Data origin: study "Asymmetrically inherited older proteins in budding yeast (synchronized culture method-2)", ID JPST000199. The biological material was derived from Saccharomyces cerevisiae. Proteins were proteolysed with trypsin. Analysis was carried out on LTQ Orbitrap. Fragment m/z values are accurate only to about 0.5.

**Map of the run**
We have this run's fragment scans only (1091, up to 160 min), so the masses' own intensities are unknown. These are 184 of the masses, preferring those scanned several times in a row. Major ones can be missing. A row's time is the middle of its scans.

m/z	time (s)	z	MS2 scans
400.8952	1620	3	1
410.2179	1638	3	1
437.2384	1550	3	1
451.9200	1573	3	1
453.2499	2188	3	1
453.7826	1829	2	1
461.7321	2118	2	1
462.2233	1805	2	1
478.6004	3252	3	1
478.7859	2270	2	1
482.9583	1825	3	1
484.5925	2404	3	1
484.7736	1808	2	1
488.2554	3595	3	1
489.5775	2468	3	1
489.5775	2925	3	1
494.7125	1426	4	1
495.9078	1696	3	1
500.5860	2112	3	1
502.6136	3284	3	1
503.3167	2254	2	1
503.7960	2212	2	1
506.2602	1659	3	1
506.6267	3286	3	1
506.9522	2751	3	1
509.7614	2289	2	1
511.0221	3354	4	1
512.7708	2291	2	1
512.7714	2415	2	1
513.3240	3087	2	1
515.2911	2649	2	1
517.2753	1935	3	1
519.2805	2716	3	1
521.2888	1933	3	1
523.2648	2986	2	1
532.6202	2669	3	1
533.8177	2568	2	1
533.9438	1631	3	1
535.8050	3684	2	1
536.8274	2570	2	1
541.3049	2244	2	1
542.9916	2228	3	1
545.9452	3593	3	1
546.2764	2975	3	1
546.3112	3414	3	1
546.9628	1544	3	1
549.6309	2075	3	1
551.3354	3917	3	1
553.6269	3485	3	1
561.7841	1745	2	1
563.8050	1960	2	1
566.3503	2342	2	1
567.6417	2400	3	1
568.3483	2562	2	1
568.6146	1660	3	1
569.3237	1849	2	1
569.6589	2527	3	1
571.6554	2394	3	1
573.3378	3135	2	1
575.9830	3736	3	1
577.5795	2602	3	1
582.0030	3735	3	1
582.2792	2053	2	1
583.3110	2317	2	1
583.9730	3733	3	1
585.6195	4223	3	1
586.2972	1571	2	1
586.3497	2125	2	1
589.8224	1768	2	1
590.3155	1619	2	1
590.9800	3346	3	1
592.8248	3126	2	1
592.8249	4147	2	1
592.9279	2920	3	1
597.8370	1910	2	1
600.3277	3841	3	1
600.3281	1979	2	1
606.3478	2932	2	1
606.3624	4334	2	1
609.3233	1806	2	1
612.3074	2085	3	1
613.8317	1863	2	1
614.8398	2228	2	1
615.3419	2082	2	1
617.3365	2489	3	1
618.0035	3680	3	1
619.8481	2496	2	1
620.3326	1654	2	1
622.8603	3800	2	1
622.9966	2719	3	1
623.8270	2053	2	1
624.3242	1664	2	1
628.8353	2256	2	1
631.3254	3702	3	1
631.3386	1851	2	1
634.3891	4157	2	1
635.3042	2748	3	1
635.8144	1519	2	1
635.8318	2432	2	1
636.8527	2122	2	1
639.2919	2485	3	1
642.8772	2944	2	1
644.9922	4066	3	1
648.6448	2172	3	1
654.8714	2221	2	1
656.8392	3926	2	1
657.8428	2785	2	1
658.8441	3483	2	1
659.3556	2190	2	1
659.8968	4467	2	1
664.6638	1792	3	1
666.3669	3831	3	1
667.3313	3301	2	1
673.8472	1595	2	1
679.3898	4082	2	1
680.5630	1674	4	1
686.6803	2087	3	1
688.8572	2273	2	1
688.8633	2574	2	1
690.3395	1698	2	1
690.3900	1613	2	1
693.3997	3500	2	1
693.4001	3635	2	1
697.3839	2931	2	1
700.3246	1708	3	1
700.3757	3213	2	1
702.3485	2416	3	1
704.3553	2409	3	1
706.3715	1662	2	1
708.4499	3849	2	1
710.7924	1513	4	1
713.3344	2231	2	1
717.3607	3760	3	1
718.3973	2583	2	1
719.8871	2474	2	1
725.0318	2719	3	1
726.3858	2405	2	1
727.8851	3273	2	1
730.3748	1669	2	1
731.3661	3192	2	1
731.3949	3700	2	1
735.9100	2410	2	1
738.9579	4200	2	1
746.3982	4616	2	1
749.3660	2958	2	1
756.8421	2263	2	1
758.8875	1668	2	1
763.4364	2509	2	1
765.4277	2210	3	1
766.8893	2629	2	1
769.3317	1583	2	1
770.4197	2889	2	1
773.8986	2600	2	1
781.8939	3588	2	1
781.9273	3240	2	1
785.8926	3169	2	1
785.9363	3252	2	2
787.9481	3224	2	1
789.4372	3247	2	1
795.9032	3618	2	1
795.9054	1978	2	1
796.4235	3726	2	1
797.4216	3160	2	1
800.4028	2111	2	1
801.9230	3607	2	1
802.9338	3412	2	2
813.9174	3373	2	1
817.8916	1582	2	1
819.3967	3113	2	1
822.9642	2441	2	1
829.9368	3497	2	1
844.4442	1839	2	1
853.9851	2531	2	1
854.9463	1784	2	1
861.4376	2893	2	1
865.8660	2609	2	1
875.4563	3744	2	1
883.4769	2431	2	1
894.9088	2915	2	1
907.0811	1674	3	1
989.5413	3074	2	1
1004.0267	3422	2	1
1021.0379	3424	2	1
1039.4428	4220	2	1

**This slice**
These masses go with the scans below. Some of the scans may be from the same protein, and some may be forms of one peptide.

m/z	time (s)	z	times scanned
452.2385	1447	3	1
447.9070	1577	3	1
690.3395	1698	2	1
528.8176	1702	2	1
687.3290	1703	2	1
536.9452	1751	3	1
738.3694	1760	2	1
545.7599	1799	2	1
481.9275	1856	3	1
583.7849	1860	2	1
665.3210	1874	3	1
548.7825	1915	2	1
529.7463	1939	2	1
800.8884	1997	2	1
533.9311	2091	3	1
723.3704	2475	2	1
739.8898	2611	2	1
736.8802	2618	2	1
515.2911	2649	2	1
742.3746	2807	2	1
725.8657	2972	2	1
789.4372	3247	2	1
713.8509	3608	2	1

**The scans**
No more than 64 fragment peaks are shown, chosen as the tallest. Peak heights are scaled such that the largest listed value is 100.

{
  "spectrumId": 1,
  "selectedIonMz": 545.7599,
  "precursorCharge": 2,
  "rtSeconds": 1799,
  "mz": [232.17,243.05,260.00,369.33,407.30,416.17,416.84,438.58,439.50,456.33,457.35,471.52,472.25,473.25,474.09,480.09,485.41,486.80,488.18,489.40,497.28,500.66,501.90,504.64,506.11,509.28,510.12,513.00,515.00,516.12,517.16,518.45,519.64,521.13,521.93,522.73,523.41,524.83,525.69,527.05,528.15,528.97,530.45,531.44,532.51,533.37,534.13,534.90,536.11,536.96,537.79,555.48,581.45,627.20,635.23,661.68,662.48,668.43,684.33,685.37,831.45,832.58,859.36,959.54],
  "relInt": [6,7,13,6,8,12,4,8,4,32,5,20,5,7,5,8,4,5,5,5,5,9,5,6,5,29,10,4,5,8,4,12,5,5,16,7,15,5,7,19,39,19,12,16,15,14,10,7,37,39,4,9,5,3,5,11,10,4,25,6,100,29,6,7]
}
Annotated peaks:
- 243.05: b2-NH3+
- 260.00: b2+
- 369.33: y3+
- 416.17: y7++
- 456.33: y4+
- 457.35: y4+ isotope
- 536.11: b4+
- 536.96: parent-H2O++
- 555.48: y5+
- 635.23: b5+
- 684.33: y6+
- 685.37: y6+ isotope
- 831.45: y7+
- 832.58: y7+ isotope
- 859.36: b7+
- 959.54: y8+
Sequence: MQFEVSHGR
Probability: 99%

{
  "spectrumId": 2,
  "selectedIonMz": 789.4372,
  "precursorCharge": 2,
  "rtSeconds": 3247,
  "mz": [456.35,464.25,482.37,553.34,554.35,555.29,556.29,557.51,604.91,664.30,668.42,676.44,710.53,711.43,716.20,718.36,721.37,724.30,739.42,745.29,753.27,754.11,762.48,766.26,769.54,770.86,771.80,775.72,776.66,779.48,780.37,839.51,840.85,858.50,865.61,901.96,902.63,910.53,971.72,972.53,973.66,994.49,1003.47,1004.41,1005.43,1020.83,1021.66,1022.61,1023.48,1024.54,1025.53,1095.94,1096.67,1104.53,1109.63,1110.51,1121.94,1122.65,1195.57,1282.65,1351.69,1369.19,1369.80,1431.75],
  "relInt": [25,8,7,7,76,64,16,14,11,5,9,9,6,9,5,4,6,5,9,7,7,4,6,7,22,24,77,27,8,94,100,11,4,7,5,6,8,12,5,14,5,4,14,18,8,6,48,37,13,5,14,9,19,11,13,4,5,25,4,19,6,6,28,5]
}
Annotated peaks:
- 464.25: b5-H2O+
- 482.37: b5+
- 553.34: b6+
- 668.42: b7+
- 676.44: y6+
- 721.37: b8-H2O+
- 739.42: b8+
- 780.37: parent-H2O++
- 839.51: y7+
- 910.53: y8+
- 1025.53: y9+
- 1096.67: y10+
- 1282.65: y12+
- 1351.69: y13-H2O+
- 1369.80: y13+
Sequence: AHSSVADAYLTPVIK(+6)
Probability: 99%

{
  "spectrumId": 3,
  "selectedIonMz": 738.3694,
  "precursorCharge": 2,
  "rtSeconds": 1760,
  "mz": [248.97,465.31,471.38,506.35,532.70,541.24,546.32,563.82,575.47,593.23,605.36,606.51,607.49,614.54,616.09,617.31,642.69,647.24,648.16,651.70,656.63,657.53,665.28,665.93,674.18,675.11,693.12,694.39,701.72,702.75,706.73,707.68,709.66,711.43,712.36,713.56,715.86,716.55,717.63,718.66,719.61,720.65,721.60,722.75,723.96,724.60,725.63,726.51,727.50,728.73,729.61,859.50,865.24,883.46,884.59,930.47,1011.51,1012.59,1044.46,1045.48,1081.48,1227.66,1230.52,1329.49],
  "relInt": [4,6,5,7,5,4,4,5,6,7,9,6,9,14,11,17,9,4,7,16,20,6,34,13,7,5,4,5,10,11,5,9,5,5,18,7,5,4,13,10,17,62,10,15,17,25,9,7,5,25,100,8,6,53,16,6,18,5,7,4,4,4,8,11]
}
Annotated peaks:
- 248.97: b2+
- 465.31: b4+
- 506.35: y8++
- 546.32: y4+
- 563.82: y9++
- 593.23: b5+
- 605.36: y10-H2O++
- 614.54: y10++
- 616.09: b10++
- 617.31: y5+
- 665.28: y11++ or b11++
- 712.36: b6-H2O+
- 713.56: b6-H2O+ isotope
- 729.61: parent-H2O++
- 859.50: b7+
- 883.46: y7+
- 884.59: y7+ isotope
- 930.47: b8+
- 1011.51: y8+
- 1012.59: y8+ isotope
- 1044.46: b9+
- 1045.48: b9+ isotope
- 1227.66: y10+
- 1230.52: b10+
- 1329.49: b11+
Sequence: FTTDKHEANWVK
Probability: 99%

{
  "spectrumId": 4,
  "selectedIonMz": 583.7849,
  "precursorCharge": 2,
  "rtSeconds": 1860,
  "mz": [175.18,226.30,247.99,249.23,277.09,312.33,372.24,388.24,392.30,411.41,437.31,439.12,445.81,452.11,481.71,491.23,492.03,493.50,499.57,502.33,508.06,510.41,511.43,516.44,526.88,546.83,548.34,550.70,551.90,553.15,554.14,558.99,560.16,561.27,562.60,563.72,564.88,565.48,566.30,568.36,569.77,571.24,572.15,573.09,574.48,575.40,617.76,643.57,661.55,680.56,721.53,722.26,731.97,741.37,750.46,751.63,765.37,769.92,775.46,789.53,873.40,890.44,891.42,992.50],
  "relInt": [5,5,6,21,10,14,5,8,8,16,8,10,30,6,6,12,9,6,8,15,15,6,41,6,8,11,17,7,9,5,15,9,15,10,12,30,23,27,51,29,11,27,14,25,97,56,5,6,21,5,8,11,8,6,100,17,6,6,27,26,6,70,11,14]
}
Annotated peaks:
- 175.18: y1+
- 249.23: a2+
- 277.09: b2+
- 312.33: y2+
- 388.24: y6++
- 392.30: b3+
- 411.41: y3+
- 445.81: y7++
- 502.33: y8++
- 574.48: y4+
- 643.57: y5-H2O+
- 661.55: y5+
- 775.46: y6+
- 873.40: y7-NH3+
- 890.44: y7+
- 891.42: y7+ isotope
- 992.50: b8+
Sequence: YLDNSYVHR
Probability: 99%

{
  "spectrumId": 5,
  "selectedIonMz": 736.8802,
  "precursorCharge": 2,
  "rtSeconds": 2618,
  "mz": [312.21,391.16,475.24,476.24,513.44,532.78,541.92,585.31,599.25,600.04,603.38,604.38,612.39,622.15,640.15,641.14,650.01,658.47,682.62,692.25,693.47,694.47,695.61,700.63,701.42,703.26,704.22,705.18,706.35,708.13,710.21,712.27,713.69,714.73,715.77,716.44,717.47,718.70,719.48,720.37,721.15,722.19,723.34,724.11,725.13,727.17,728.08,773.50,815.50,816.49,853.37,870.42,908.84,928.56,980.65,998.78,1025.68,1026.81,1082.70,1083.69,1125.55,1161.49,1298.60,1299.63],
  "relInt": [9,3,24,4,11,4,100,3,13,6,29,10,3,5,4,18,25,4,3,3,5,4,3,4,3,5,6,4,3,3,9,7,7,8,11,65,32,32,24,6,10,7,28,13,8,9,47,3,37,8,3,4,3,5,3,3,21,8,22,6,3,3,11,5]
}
Annotated peaks:
- 312.21: y2+
- 391.16: b4+
- 475.24: y3+
- 476.24: y3+ isotope
- 513.44: y8++
- 541.92: y9++
- 585.31: y4-H2O+
- 599.25: y10++
- 603.38: y4+
- 604.38: y4+ isotope
- 650.01: y11++ or b12++
- 658.47: b7+
- 693.47: y12++
- 716.44: y5+
- 717.47: y5+ isotope
- 728.08: parent-H2O++
- 815.50: y6+
- 816.49: y6+ isotope
- 870.42: b9+
- 928.56: y7+
- 980.65: b10-H2O+
- 1025.68: y8+
- 1026.81: y8+ isotope
- 1082.70: y9+
- 1083.69: y9+ isotope
- 1161.49: b11+
- 1298.60: b12+ or y11+
Sequence: SSTDGPIVLQYHR
Probability: 99%

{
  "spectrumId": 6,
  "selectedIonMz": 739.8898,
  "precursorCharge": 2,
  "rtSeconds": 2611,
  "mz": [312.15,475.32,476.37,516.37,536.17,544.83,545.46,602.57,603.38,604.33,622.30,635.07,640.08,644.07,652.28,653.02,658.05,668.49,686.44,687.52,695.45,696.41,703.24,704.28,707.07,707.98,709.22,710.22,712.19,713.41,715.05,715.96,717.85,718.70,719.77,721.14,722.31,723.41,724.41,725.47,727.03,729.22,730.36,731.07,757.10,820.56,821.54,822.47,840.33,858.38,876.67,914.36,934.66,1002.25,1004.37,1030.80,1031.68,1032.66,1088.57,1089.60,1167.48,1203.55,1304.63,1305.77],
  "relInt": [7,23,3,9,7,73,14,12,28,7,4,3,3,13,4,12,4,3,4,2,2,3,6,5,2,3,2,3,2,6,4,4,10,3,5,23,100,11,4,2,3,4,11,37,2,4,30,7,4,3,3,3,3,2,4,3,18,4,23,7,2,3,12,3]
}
Compared with scan 5, the neutral mass is about 6.02 Da heavier. Moved by the same mass, divided by the ion's charge: that scan's y5+ to 722.31, y6+ to 821.54, y8+ to 1031.68, y8++ to 516.37, y9+ to 1088.57.
Annotated peaks:
- 516.37: y8++
- 544.83: y9++
- 602.57: y10++
- 644.07: y11-H2O++
- 653.02: y11++
- 696.41: y12++
- 722.31: y5+
- 723.41: y5+ isotope
- 731.07: parent-H2O++
- 821.54: y6+
- 822.47: y6+ isotope
- 1031.68: y8+
- 1032.66: y8+ isotope
- 1088.57: y9+
- 1089.60: y9+ isotope
- 1203.55: y10+
- 1304.63: y11+
- 1305.77: y11+ isotope
Sequence: SSTDGPIVLQYHR(+6)
Probability: 99%

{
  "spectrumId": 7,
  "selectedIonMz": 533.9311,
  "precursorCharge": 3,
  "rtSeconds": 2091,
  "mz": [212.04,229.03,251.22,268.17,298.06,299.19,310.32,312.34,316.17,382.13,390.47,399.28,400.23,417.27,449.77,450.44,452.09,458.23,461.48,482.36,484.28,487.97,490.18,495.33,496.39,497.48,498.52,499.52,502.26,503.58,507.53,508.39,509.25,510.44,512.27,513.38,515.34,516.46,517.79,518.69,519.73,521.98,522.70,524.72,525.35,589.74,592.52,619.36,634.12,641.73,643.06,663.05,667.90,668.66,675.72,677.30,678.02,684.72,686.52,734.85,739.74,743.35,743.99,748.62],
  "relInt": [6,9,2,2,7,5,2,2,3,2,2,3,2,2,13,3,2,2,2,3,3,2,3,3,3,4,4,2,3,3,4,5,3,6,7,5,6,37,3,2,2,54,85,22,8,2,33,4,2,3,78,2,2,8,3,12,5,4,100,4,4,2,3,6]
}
Annotated peaks:
- 229.03: b2+
- 316.17: b3+
- 449.77: y7++
- 592.52: y10++
- 643.06: y11++
- 677.30: y12-H2O++
- 686.52: y12++
Sequence: NNSTIGDLC(cam)HGIHR(+6)
Probability: 99%

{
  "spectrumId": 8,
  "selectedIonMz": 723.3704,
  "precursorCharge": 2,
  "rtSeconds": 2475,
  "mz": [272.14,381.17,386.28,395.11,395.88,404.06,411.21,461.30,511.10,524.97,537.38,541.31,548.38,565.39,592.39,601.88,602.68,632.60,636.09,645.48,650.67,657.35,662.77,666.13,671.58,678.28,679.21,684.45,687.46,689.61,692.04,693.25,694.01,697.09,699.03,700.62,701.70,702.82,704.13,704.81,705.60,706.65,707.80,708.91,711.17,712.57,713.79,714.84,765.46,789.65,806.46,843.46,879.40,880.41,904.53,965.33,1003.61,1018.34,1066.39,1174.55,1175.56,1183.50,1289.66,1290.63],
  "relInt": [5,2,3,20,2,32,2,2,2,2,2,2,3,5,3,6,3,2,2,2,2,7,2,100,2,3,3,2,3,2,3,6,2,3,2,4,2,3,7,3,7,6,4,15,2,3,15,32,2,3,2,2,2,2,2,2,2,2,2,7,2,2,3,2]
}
Annotated peaks:
- 272.14: y2+
- 395.11: y6-NH3++ or y6-H2O++
- 404.06: y6++
- 548.38: y4-NH3+
- 565.39: y4+
- 592.39: y9++
- 666.13: y10++
- 678.28: y5+
- 714.84: parent-H2O++
- 1174.55: b9+
- 1175.56: b9+ isotope
Sequence: DFYVDQIHRPR
Probability: 99%

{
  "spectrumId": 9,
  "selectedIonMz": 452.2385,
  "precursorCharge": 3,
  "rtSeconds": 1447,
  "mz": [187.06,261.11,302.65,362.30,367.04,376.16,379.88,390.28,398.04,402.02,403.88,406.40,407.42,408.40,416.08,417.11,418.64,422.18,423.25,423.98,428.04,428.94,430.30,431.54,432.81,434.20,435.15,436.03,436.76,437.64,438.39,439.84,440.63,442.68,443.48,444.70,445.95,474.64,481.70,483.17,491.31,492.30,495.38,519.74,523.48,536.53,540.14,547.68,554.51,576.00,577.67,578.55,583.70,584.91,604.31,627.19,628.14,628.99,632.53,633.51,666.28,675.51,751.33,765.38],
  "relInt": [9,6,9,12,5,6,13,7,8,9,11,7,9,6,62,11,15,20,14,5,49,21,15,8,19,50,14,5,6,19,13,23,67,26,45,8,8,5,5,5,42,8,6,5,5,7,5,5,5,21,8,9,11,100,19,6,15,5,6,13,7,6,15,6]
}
Annotated peaks:
- 187.06: b2+
- 261.11: y2+
- 302.65: y5++
- 376.16: b8++
- 390.28: y3+
- 491.31: y4+
- 536.53: y10++
- 584.91: y11++
- 604.31: y5+
- 675.51: y6+
- 751.33: b8+
Sequence: VSPHASTAITENK
Probability: 99%

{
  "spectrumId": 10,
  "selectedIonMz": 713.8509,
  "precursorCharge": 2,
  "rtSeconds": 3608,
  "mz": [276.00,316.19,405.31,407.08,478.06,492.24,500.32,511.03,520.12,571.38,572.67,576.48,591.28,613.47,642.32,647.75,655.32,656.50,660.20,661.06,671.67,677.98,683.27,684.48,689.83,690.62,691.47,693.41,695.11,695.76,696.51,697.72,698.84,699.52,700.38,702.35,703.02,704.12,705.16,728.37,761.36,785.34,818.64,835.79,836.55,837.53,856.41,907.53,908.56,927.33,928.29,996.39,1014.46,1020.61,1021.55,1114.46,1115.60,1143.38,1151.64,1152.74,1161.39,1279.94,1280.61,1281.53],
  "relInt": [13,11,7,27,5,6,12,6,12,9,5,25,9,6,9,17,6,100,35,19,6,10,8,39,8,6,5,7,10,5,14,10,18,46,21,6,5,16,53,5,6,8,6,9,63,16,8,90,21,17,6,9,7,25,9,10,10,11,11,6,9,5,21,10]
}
Annotated peaks:
- 276.00: b2+
- 407.08: b3+
- 492.24: a4+
- 500.32: y4+
- 511.03: y10++
- 520.12: b4+
- 571.38: y5+
- 576.48: y11++
- 591.28: b5+
- 642.32: y6+
- 656.50: y12++
- 699.52: y7+
- 700.38: y7+ isotope
- 705.16: parent-H2O++
- 728.37: b6+
- 785.34: b7+
- 818.64: y8-H2O+
- 836.55: y8+
- 837.53: y8+ isotope
- 856.41: b8+
- 907.53: y9+
- 908.56: y9+ isotope
- 927.33: b9+
- 928.29: b9+ isotope
- 996.39: b10-H2O+
- 1014.46: b10+
- 1020.61: y10+
- 1021.55: y10+ isotope
- 1143.38: b11-H2O+
- 1151.64: y11+
- 1152.74: y11+ isotope
- 1161.39: b11+
Sequence: DC(cam)MIAHGAASFLK(+6)
Probability: 99%

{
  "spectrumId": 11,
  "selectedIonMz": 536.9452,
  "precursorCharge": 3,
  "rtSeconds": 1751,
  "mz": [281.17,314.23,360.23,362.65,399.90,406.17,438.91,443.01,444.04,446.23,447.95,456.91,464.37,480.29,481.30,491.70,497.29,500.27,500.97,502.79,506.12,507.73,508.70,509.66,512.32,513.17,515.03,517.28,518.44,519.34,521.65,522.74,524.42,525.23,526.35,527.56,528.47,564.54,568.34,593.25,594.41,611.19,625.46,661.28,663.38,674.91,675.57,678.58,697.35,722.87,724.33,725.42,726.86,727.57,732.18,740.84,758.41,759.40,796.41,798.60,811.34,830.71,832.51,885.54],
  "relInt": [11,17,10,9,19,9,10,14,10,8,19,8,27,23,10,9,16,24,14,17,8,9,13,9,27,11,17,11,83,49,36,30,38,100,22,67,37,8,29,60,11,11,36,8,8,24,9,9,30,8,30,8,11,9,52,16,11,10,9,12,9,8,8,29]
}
Annotated peaks:
- 360.23: y3+
- 362.65: b6++
- 399.90: y7++
- 406.17: b7++
- 456.91: b8++
- 480.29: b4+
- 481.30: b4+ isotope
- 497.29: y4+
- 508.70: y9++
- 521.65: b9++
- 568.34: y5+
- 593.25: b5+
- 594.41: b5+ isotope
- 625.46: b11++
- 674.91: b12++
- 678.58: y12++
- 697.35: y6+
- 722.87: b13-H2O++
- 724.33: b6+
- 725.42: b6+ isotope
- 726.86: y13++
- 732.18: b13++
- 811.34: b7+
- 885.54: y8+
Sequence: RPPEIMSTEAHVNK
Probability: 99%

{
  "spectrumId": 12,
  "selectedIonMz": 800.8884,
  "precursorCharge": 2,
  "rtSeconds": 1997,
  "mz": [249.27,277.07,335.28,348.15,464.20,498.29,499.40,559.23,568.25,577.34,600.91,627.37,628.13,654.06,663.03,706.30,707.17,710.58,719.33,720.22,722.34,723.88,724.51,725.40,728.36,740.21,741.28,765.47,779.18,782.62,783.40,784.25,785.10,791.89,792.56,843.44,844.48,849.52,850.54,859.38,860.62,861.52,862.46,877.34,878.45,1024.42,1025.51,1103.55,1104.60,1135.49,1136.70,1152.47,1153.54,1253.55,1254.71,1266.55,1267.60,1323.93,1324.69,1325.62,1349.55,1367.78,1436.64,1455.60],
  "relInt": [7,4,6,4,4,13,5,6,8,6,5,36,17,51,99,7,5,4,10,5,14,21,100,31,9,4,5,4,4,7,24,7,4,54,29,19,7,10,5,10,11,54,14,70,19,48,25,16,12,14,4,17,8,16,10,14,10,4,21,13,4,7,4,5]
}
Annotated peaks:
- 249.27: a2+
- 277.07: b2+
- 335.28: y3+
- 348.15: b3+
- 498.29: y4+
- 499.40: y4+ isotope
- 559.23: b5-H2O+
- 577.34: b5+
- 627.37: y5+
- 654.06: y11-H2O++
- 663.03: y11++
- 706.30: y6-H2O+
- 722.34: b6-H2O+
- 724.51: y6+
- 725.40: y6+ isotope
- 740.21: b6+
- 791.89: parent-H2O++
- 843.44: y7-H2O+
- 859.38: b7-H2O+
- 861.52: y7+
- 862.46: y7+ isotope
- 877.34: b7+
- 878.45: b7+ isotope
- 1024.42: y8+
- 1025.51: y8+ isotope
- 1103.55: b9+
- 1104.60: b9+ isotope
- 1135.49: y9-NH3+
- 1152.47: y9+
- 1153.54: y9+ isotope
- 1253.55: y10+
- 1254.71: y10+ isotope
- 1266.55: b10+
- 1267.60: b10+ isotope
- 1324.69: y11+
- 1325.62: y11+ isotope
- 1349.55: b11-H2O+
- 1367.78: b11+
- 1436.64: b12-H2O+
Sequence: YIATQYHPEYTSK
Probability: 99%

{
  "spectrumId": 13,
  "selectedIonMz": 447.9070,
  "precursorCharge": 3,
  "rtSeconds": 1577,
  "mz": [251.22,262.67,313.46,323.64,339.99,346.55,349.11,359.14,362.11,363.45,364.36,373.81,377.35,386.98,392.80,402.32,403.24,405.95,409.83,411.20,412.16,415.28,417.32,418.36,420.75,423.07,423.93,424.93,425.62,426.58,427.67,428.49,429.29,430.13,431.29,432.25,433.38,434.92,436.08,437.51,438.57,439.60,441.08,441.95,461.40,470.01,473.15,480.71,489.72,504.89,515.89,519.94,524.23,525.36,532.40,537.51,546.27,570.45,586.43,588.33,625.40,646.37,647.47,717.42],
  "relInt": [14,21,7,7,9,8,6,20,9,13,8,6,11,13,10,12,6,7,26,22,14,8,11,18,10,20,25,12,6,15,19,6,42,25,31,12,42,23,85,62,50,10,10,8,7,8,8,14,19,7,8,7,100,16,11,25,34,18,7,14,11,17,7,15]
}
Annotated peaks:
- 251.22: b2+
- 323.64: b6++
- 405.95: y7++
- 409.83: b8++
- 461.40: b4+
- 489.72: y9++
- 524.23: y4+
- 525.36: y4+ isotope
- 532.40: b5+
- 546.27: y10++
- 625.40: y5+
- 646.37: b6+
- 647.47: b6+ isotope
- 717.42: b7+
Sequence: HLLPANATPHDR
Probability: 99%

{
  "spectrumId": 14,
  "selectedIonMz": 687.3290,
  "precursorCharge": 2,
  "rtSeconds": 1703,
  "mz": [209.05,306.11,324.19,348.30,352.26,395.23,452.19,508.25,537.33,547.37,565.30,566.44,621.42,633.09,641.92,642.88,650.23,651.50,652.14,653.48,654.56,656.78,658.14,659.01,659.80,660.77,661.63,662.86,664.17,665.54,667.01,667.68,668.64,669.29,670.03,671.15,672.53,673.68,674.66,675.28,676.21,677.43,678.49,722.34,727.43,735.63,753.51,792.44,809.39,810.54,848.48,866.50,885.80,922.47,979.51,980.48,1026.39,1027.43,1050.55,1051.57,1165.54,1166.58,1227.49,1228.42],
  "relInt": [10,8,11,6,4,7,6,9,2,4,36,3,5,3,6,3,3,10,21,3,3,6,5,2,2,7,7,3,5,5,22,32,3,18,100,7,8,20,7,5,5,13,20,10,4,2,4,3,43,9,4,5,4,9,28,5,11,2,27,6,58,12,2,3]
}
Annotated peaks:
- 209.05: b2+
- 306.11: b3-H2O+
- 324.19: b3+
- 348.30: y3+
- 395.23: b4+
- 452.19: b5+
- 508.25: y4+
- 537.33: a6+
- 547.37: b6-H2O+
- 565.30: b6+
- 566.44: b6+ isotope
- 621.42: y5+
- 652.14: y12++ or b7+
- 678.49: parent-H2O++
- 722.34: y6+
- 753.51: b8+
- 792.44: y7-NH3+
- 809.39: y7+
- 810.54: y7+ isotope
- 848.48: b9-H2O+
- 866.50: b9+
- 922.47: y8+
- 979.51: y9+
- 980.48: y9+ isotope
- 1026.39: b10+
- 1027.43: b10+ isotope
- 1050.55: y10+
- 1051.57: y10+ isotope
- 1165.54: y11+
- 1166.58: y11+ isotope
- 1227.49: b12+
Sequence: AHDAGISTLC(cam)SNK
Probability: 99%

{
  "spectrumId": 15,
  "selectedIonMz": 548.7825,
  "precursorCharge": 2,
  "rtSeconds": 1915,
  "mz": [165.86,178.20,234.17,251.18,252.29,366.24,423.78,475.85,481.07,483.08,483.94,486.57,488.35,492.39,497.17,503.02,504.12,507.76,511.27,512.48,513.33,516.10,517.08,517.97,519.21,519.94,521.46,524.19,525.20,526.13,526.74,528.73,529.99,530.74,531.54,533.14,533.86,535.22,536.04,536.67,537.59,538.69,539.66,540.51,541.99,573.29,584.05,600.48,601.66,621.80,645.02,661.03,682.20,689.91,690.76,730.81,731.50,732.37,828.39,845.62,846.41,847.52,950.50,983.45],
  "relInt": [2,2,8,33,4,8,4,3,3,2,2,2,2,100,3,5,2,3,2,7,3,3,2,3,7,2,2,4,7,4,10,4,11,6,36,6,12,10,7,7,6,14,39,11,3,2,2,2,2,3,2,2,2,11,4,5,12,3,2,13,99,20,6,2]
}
Annotated peaks:
- 234.17: b2-NH3+
- 251.18: b2+
- 366.24: b3+
- 423.78: y7++
- 492.39: y8++
- 497.17: b4+
- 539.66: parent-H2O++
- 600.48: y5+
- 731.50: y6+
- 732.37: y6+ isotope
- 828.39: y7-H2O+
- 846.41: y7+
- 847.52: y7+ isotope
- 983.45: y8+
Sequence: IHDMNYGLK(+6)
Probability: 99%

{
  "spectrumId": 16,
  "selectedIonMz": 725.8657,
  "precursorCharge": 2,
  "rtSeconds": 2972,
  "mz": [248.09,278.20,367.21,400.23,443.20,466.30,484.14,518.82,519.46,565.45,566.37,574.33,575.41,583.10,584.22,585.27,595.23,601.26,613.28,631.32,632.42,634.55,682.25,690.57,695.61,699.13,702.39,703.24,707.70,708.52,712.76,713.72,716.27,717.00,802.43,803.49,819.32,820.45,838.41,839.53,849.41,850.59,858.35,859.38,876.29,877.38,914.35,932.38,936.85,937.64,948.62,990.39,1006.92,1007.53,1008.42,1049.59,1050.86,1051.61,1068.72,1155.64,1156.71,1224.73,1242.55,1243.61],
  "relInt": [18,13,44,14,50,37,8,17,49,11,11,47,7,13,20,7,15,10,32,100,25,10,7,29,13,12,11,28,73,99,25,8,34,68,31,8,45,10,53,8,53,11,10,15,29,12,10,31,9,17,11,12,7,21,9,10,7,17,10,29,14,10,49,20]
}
Annotated peaks: none
Sequence: not identified

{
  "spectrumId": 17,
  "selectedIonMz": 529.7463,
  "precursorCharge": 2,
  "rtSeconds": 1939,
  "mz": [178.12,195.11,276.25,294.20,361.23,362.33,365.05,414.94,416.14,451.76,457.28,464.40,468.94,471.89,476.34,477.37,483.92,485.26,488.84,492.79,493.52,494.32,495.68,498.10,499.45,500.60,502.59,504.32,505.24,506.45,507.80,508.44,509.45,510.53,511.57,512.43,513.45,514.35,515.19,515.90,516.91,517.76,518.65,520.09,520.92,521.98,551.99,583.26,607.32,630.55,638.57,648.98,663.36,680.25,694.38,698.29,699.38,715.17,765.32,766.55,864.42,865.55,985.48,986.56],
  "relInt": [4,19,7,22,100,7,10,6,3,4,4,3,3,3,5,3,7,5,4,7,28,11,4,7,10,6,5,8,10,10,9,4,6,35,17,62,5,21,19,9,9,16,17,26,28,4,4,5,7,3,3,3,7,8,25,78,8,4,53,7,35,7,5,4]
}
Annotated peaks:
- 195.11: b2+
- 276.25: b3-H2O+
- 294.20: b3+
- 361.23: y2+
- 362.33: y2+ isotope
- 476.34: y3+
- 520.92: parent-H2O++
- 583.26: b6+
- 607.32: y4+
- 680.25: b7-H2O+
- 694.38: y5+
- 698.29: b7+
- 699.38: b7+ isotope
- 765.32: y6+
- 864.42: y7+
- 865.55: y7+ isotope
Sequence: GHVASMDWR
Probability: 99%

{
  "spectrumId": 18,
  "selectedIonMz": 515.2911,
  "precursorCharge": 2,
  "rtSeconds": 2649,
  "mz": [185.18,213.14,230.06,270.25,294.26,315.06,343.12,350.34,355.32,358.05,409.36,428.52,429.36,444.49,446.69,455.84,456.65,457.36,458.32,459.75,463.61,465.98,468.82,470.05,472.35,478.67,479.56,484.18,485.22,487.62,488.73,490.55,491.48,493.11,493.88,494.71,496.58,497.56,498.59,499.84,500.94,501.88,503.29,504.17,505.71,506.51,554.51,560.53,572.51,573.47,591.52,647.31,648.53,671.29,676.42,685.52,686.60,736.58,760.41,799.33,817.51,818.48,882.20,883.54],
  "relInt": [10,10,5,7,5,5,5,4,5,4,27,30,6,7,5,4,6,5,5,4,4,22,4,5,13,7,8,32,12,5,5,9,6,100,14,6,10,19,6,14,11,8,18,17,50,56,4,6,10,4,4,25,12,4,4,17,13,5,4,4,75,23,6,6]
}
Annotated peaks:
- 185.18: a2+
- 213.14: b2+
- 270.25: b3+
- 294.26: y2+
- 409.36: y7++
- 465.98: y8++
- 506.51: parent-H2O++
- 647.31: y5+
- 736.58: b7+
- 760.41: y6+
- 799.33: y7-H2O+
- 817.51: y7+
- 818.48: y7+ isotope
- 883.54: b8+
Sequence: VLGLSEHFK
Probability: 99%

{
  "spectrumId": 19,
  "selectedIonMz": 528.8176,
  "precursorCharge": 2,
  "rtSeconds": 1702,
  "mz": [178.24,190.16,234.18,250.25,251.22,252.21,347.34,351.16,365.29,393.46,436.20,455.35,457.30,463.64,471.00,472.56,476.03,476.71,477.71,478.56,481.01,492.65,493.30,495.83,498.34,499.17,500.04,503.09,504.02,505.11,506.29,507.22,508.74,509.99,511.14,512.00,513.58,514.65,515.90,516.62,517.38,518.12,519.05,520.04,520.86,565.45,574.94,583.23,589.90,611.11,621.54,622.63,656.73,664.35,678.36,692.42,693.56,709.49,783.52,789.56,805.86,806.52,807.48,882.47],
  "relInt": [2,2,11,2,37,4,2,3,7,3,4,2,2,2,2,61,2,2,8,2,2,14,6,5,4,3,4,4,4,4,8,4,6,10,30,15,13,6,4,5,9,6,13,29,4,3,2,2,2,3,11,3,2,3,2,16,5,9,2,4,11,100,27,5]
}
Annotated peaks:
- 234.18: b2-NH3+
- 251.22: b2+
- 365.29: b3+
- 393.46: y3+
- 472.56: y8++
- 520.04: parent-H2O++
- 565.45: b5+
- 621.54: y5+
- 622.63: y5+ isotope
- 664.35: b6+
- 692.42: y6+
- 693.56: y6+ isotope
- 789.56: y7-NH3+
- 806.52: y7+
- 807.48: y7+ isotope
Sequence: IHNAEVLVR(+6)
Probability: 99%

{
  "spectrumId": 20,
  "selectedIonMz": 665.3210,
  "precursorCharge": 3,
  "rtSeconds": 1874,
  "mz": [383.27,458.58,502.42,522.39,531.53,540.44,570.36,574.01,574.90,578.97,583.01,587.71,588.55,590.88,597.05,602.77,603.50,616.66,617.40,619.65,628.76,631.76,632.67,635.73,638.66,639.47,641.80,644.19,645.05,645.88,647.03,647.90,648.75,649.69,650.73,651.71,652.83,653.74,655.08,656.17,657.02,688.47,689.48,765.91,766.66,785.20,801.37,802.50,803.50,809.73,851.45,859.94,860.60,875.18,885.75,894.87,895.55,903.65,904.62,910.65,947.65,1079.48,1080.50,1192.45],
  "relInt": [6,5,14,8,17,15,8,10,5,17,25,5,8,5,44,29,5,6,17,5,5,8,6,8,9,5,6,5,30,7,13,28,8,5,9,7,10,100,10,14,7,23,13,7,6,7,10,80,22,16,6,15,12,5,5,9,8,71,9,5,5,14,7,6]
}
Annotated peaks:
- 502.42: y4+
- 531.53: b10-H2O++
- 540.44: b10++
- 574.01: y15+++
- 597.05: b11++
- 602.77: y16+++
- 617.40: y5+
- 645.05: b12-H2O++ or y11-H2O++
- 653.74: b12++ or y11++
- 688.47: y6+
- 765.91: y13++
- 802.50: y7+
- 809.73: y14++
- 851.45: b8+
- 859.94: y15++
- 903.65: y16++
- 1079.48: b10+
- 1080.50: b10+ isotope
- 1192.45: b11+
Sequence: TSSTSSHYNNINADLHAR(+6)
Probability: 99%

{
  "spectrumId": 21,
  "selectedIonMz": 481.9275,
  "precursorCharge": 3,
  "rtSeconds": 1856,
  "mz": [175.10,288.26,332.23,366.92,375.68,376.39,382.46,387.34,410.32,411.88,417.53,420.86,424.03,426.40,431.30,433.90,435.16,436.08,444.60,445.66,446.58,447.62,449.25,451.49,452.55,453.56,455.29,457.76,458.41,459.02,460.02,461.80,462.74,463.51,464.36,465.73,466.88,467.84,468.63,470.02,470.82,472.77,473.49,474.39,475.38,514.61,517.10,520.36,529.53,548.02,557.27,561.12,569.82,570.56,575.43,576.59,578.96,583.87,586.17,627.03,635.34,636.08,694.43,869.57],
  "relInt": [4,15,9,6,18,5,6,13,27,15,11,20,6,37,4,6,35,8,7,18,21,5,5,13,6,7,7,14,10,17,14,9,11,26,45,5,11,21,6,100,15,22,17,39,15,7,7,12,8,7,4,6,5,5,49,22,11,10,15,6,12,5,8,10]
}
Annotated peaks:
- 175.10: b2+
- 332.23: b6++
- 375.68: b7++
- 575.43: b11++
- 586.17: y10++
- 635.34: y11++
- 694.43: y6+
Sequence: SSVHHDSLTSVIR(+6)
Probability: 98%

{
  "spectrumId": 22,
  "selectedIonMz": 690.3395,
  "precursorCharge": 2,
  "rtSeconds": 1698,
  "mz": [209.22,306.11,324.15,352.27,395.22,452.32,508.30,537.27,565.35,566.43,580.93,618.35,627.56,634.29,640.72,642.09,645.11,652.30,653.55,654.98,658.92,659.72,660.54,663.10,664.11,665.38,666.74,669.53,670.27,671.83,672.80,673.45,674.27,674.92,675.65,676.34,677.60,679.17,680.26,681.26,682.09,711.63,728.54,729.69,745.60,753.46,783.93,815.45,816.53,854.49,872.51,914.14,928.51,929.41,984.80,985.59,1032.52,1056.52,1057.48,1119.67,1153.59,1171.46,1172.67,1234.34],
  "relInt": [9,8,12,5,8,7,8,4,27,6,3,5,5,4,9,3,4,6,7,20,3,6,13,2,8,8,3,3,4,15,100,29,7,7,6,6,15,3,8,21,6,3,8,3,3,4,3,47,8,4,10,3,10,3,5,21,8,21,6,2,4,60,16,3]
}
Against scan 14, this peptide measures about 6.02 Da heavier. Recurring here: scan 14's b2+, b3+, b4+, b5+, b6+ and b8+. Moved by the same mass: that scan's y6+ to 728.54, y7+ to 815.45, y8+ to 928.51, y9+ to 985.59, y10+ to 1056.52.
Annotated peaks:
- 209.22: b2+
- 306.11: b3-H2O+
- 324.15: b3+
- 395.22: b4+
- 452.32: b5+
- 565.35: b6+
- 566.43: b6+ isotope
- 634.29: b7-H2O+
- 652.30: b7+
- 654.98: y12++
- 681.26: parent-H2O++
- 728.54: y6+
- 729.69: y6+ isotope
- 753.46: b8+
- 815.45: y7+
- 816.53: y7+ isotope
- 928.51: y8+
- 929.41: y8+ isotope
- 985.59: y9+
- 1056.52: y10+
- 1057.48: y10+ isotope
- 1153.59: y11-H2O+
- 1171.46: y11+
Sequence: AHDAGISTLC(cam)SNK(+6)
Probability: 99%

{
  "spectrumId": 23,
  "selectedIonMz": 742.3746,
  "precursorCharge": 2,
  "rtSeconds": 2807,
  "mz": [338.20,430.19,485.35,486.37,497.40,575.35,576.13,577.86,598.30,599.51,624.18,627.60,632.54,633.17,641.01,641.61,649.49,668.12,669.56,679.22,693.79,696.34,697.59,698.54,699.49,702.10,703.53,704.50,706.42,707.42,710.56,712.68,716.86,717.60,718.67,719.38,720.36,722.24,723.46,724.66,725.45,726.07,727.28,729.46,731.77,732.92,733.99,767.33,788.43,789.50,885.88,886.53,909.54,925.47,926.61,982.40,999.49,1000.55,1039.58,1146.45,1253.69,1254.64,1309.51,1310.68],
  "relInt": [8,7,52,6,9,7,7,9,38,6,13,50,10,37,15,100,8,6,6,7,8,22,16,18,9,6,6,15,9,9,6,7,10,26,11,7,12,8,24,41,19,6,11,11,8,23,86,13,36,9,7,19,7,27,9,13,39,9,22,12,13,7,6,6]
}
Annotated peaks:
- 497.40: b9++
- 641.61: y10++
- 679.22: b6-NH3+
- 696.34: b6+
- 717.60: y5+
- 718.67: y5+ isotope
- 767.33: b7+
- 788.43: y6+
- 789.50: y6+ isotope
- 925.47: y7+
- 926.61: y7+ isotope
- 1039.58: y8+
Sequence: SDNQNHALIFYR(+6)
Probability: 99%

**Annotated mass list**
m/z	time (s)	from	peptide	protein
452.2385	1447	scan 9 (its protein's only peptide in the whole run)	VSPHASTAITENK	AKL1 (rests on one peptide)
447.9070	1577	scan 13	HLLPANATPHDR	RSC2
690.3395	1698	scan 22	AHDAGISTLC(cam)SNK(+6)	PWP1
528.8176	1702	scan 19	IHNAEVLVR(+6)	RBG2
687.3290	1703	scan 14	AHDAGISTLC(cam)SNK	PWP1
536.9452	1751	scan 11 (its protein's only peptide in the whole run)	RPPEIMSTEAHVNK	SIR4 (rests on one peptide)
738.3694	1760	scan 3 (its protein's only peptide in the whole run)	FTTDKHEANWVK	LSG1 (rests on one peptide)
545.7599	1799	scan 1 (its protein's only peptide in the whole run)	MQFEVSHGR	RGD2 (rests on one peptide)
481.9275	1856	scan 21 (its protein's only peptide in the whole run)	SSVHHDSLTSVIR(+6)	NSG2 (rests on one peptide)
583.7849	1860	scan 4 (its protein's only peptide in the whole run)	YLDNSYVHR	PIK1 (rests on one peptide)
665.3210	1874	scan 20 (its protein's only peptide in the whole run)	TSSTSSHYNNINADLHAR(+6)	PBS2 (rests on one peptide)
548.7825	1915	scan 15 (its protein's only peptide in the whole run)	IHDMNYGLK(+6)	MSS116 (rests on one peptide)
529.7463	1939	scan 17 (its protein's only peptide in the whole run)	GHVASMDWR	UTP7 (rests on one peptide)
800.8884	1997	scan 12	YIATQYHPEYTSK	URA7
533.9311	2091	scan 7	NNSTIGDLC(cam)HGIHR(+6)	RBG2
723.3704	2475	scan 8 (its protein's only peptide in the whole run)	DFYVDQIHRPR	SCS7 (rests on one peptide)
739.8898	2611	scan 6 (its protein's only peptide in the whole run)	SSTDGPIVLQYHR(+6)	TRM2 (rests on one peptide)
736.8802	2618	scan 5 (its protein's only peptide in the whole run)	SSTDGPIVLQYHR	TRM2 (rests on one peptide)
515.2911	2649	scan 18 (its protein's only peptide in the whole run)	VLGLSEHFK	AAT1 (rests on one peptide)
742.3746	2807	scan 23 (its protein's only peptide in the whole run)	SDNQNHALIFYR(+6)	FKS1 (or a close relative) (rests on one peptide)
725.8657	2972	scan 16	unknown	-
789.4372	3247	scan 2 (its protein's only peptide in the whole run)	AHSSVADAYLTPVIK(+6)	OXP1 (rests on one peptide)
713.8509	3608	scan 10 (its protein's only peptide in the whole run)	DC(cam)MIAHGAASFLK(+6)	RPB2 (rests on one peptide)

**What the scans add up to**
- Scans 7 and 19: 2 peptides of Ribosome-interacting GTPase 2 (RBG2, P53295). These scans cover residues 214-222 and 315-328 of its 368 residues.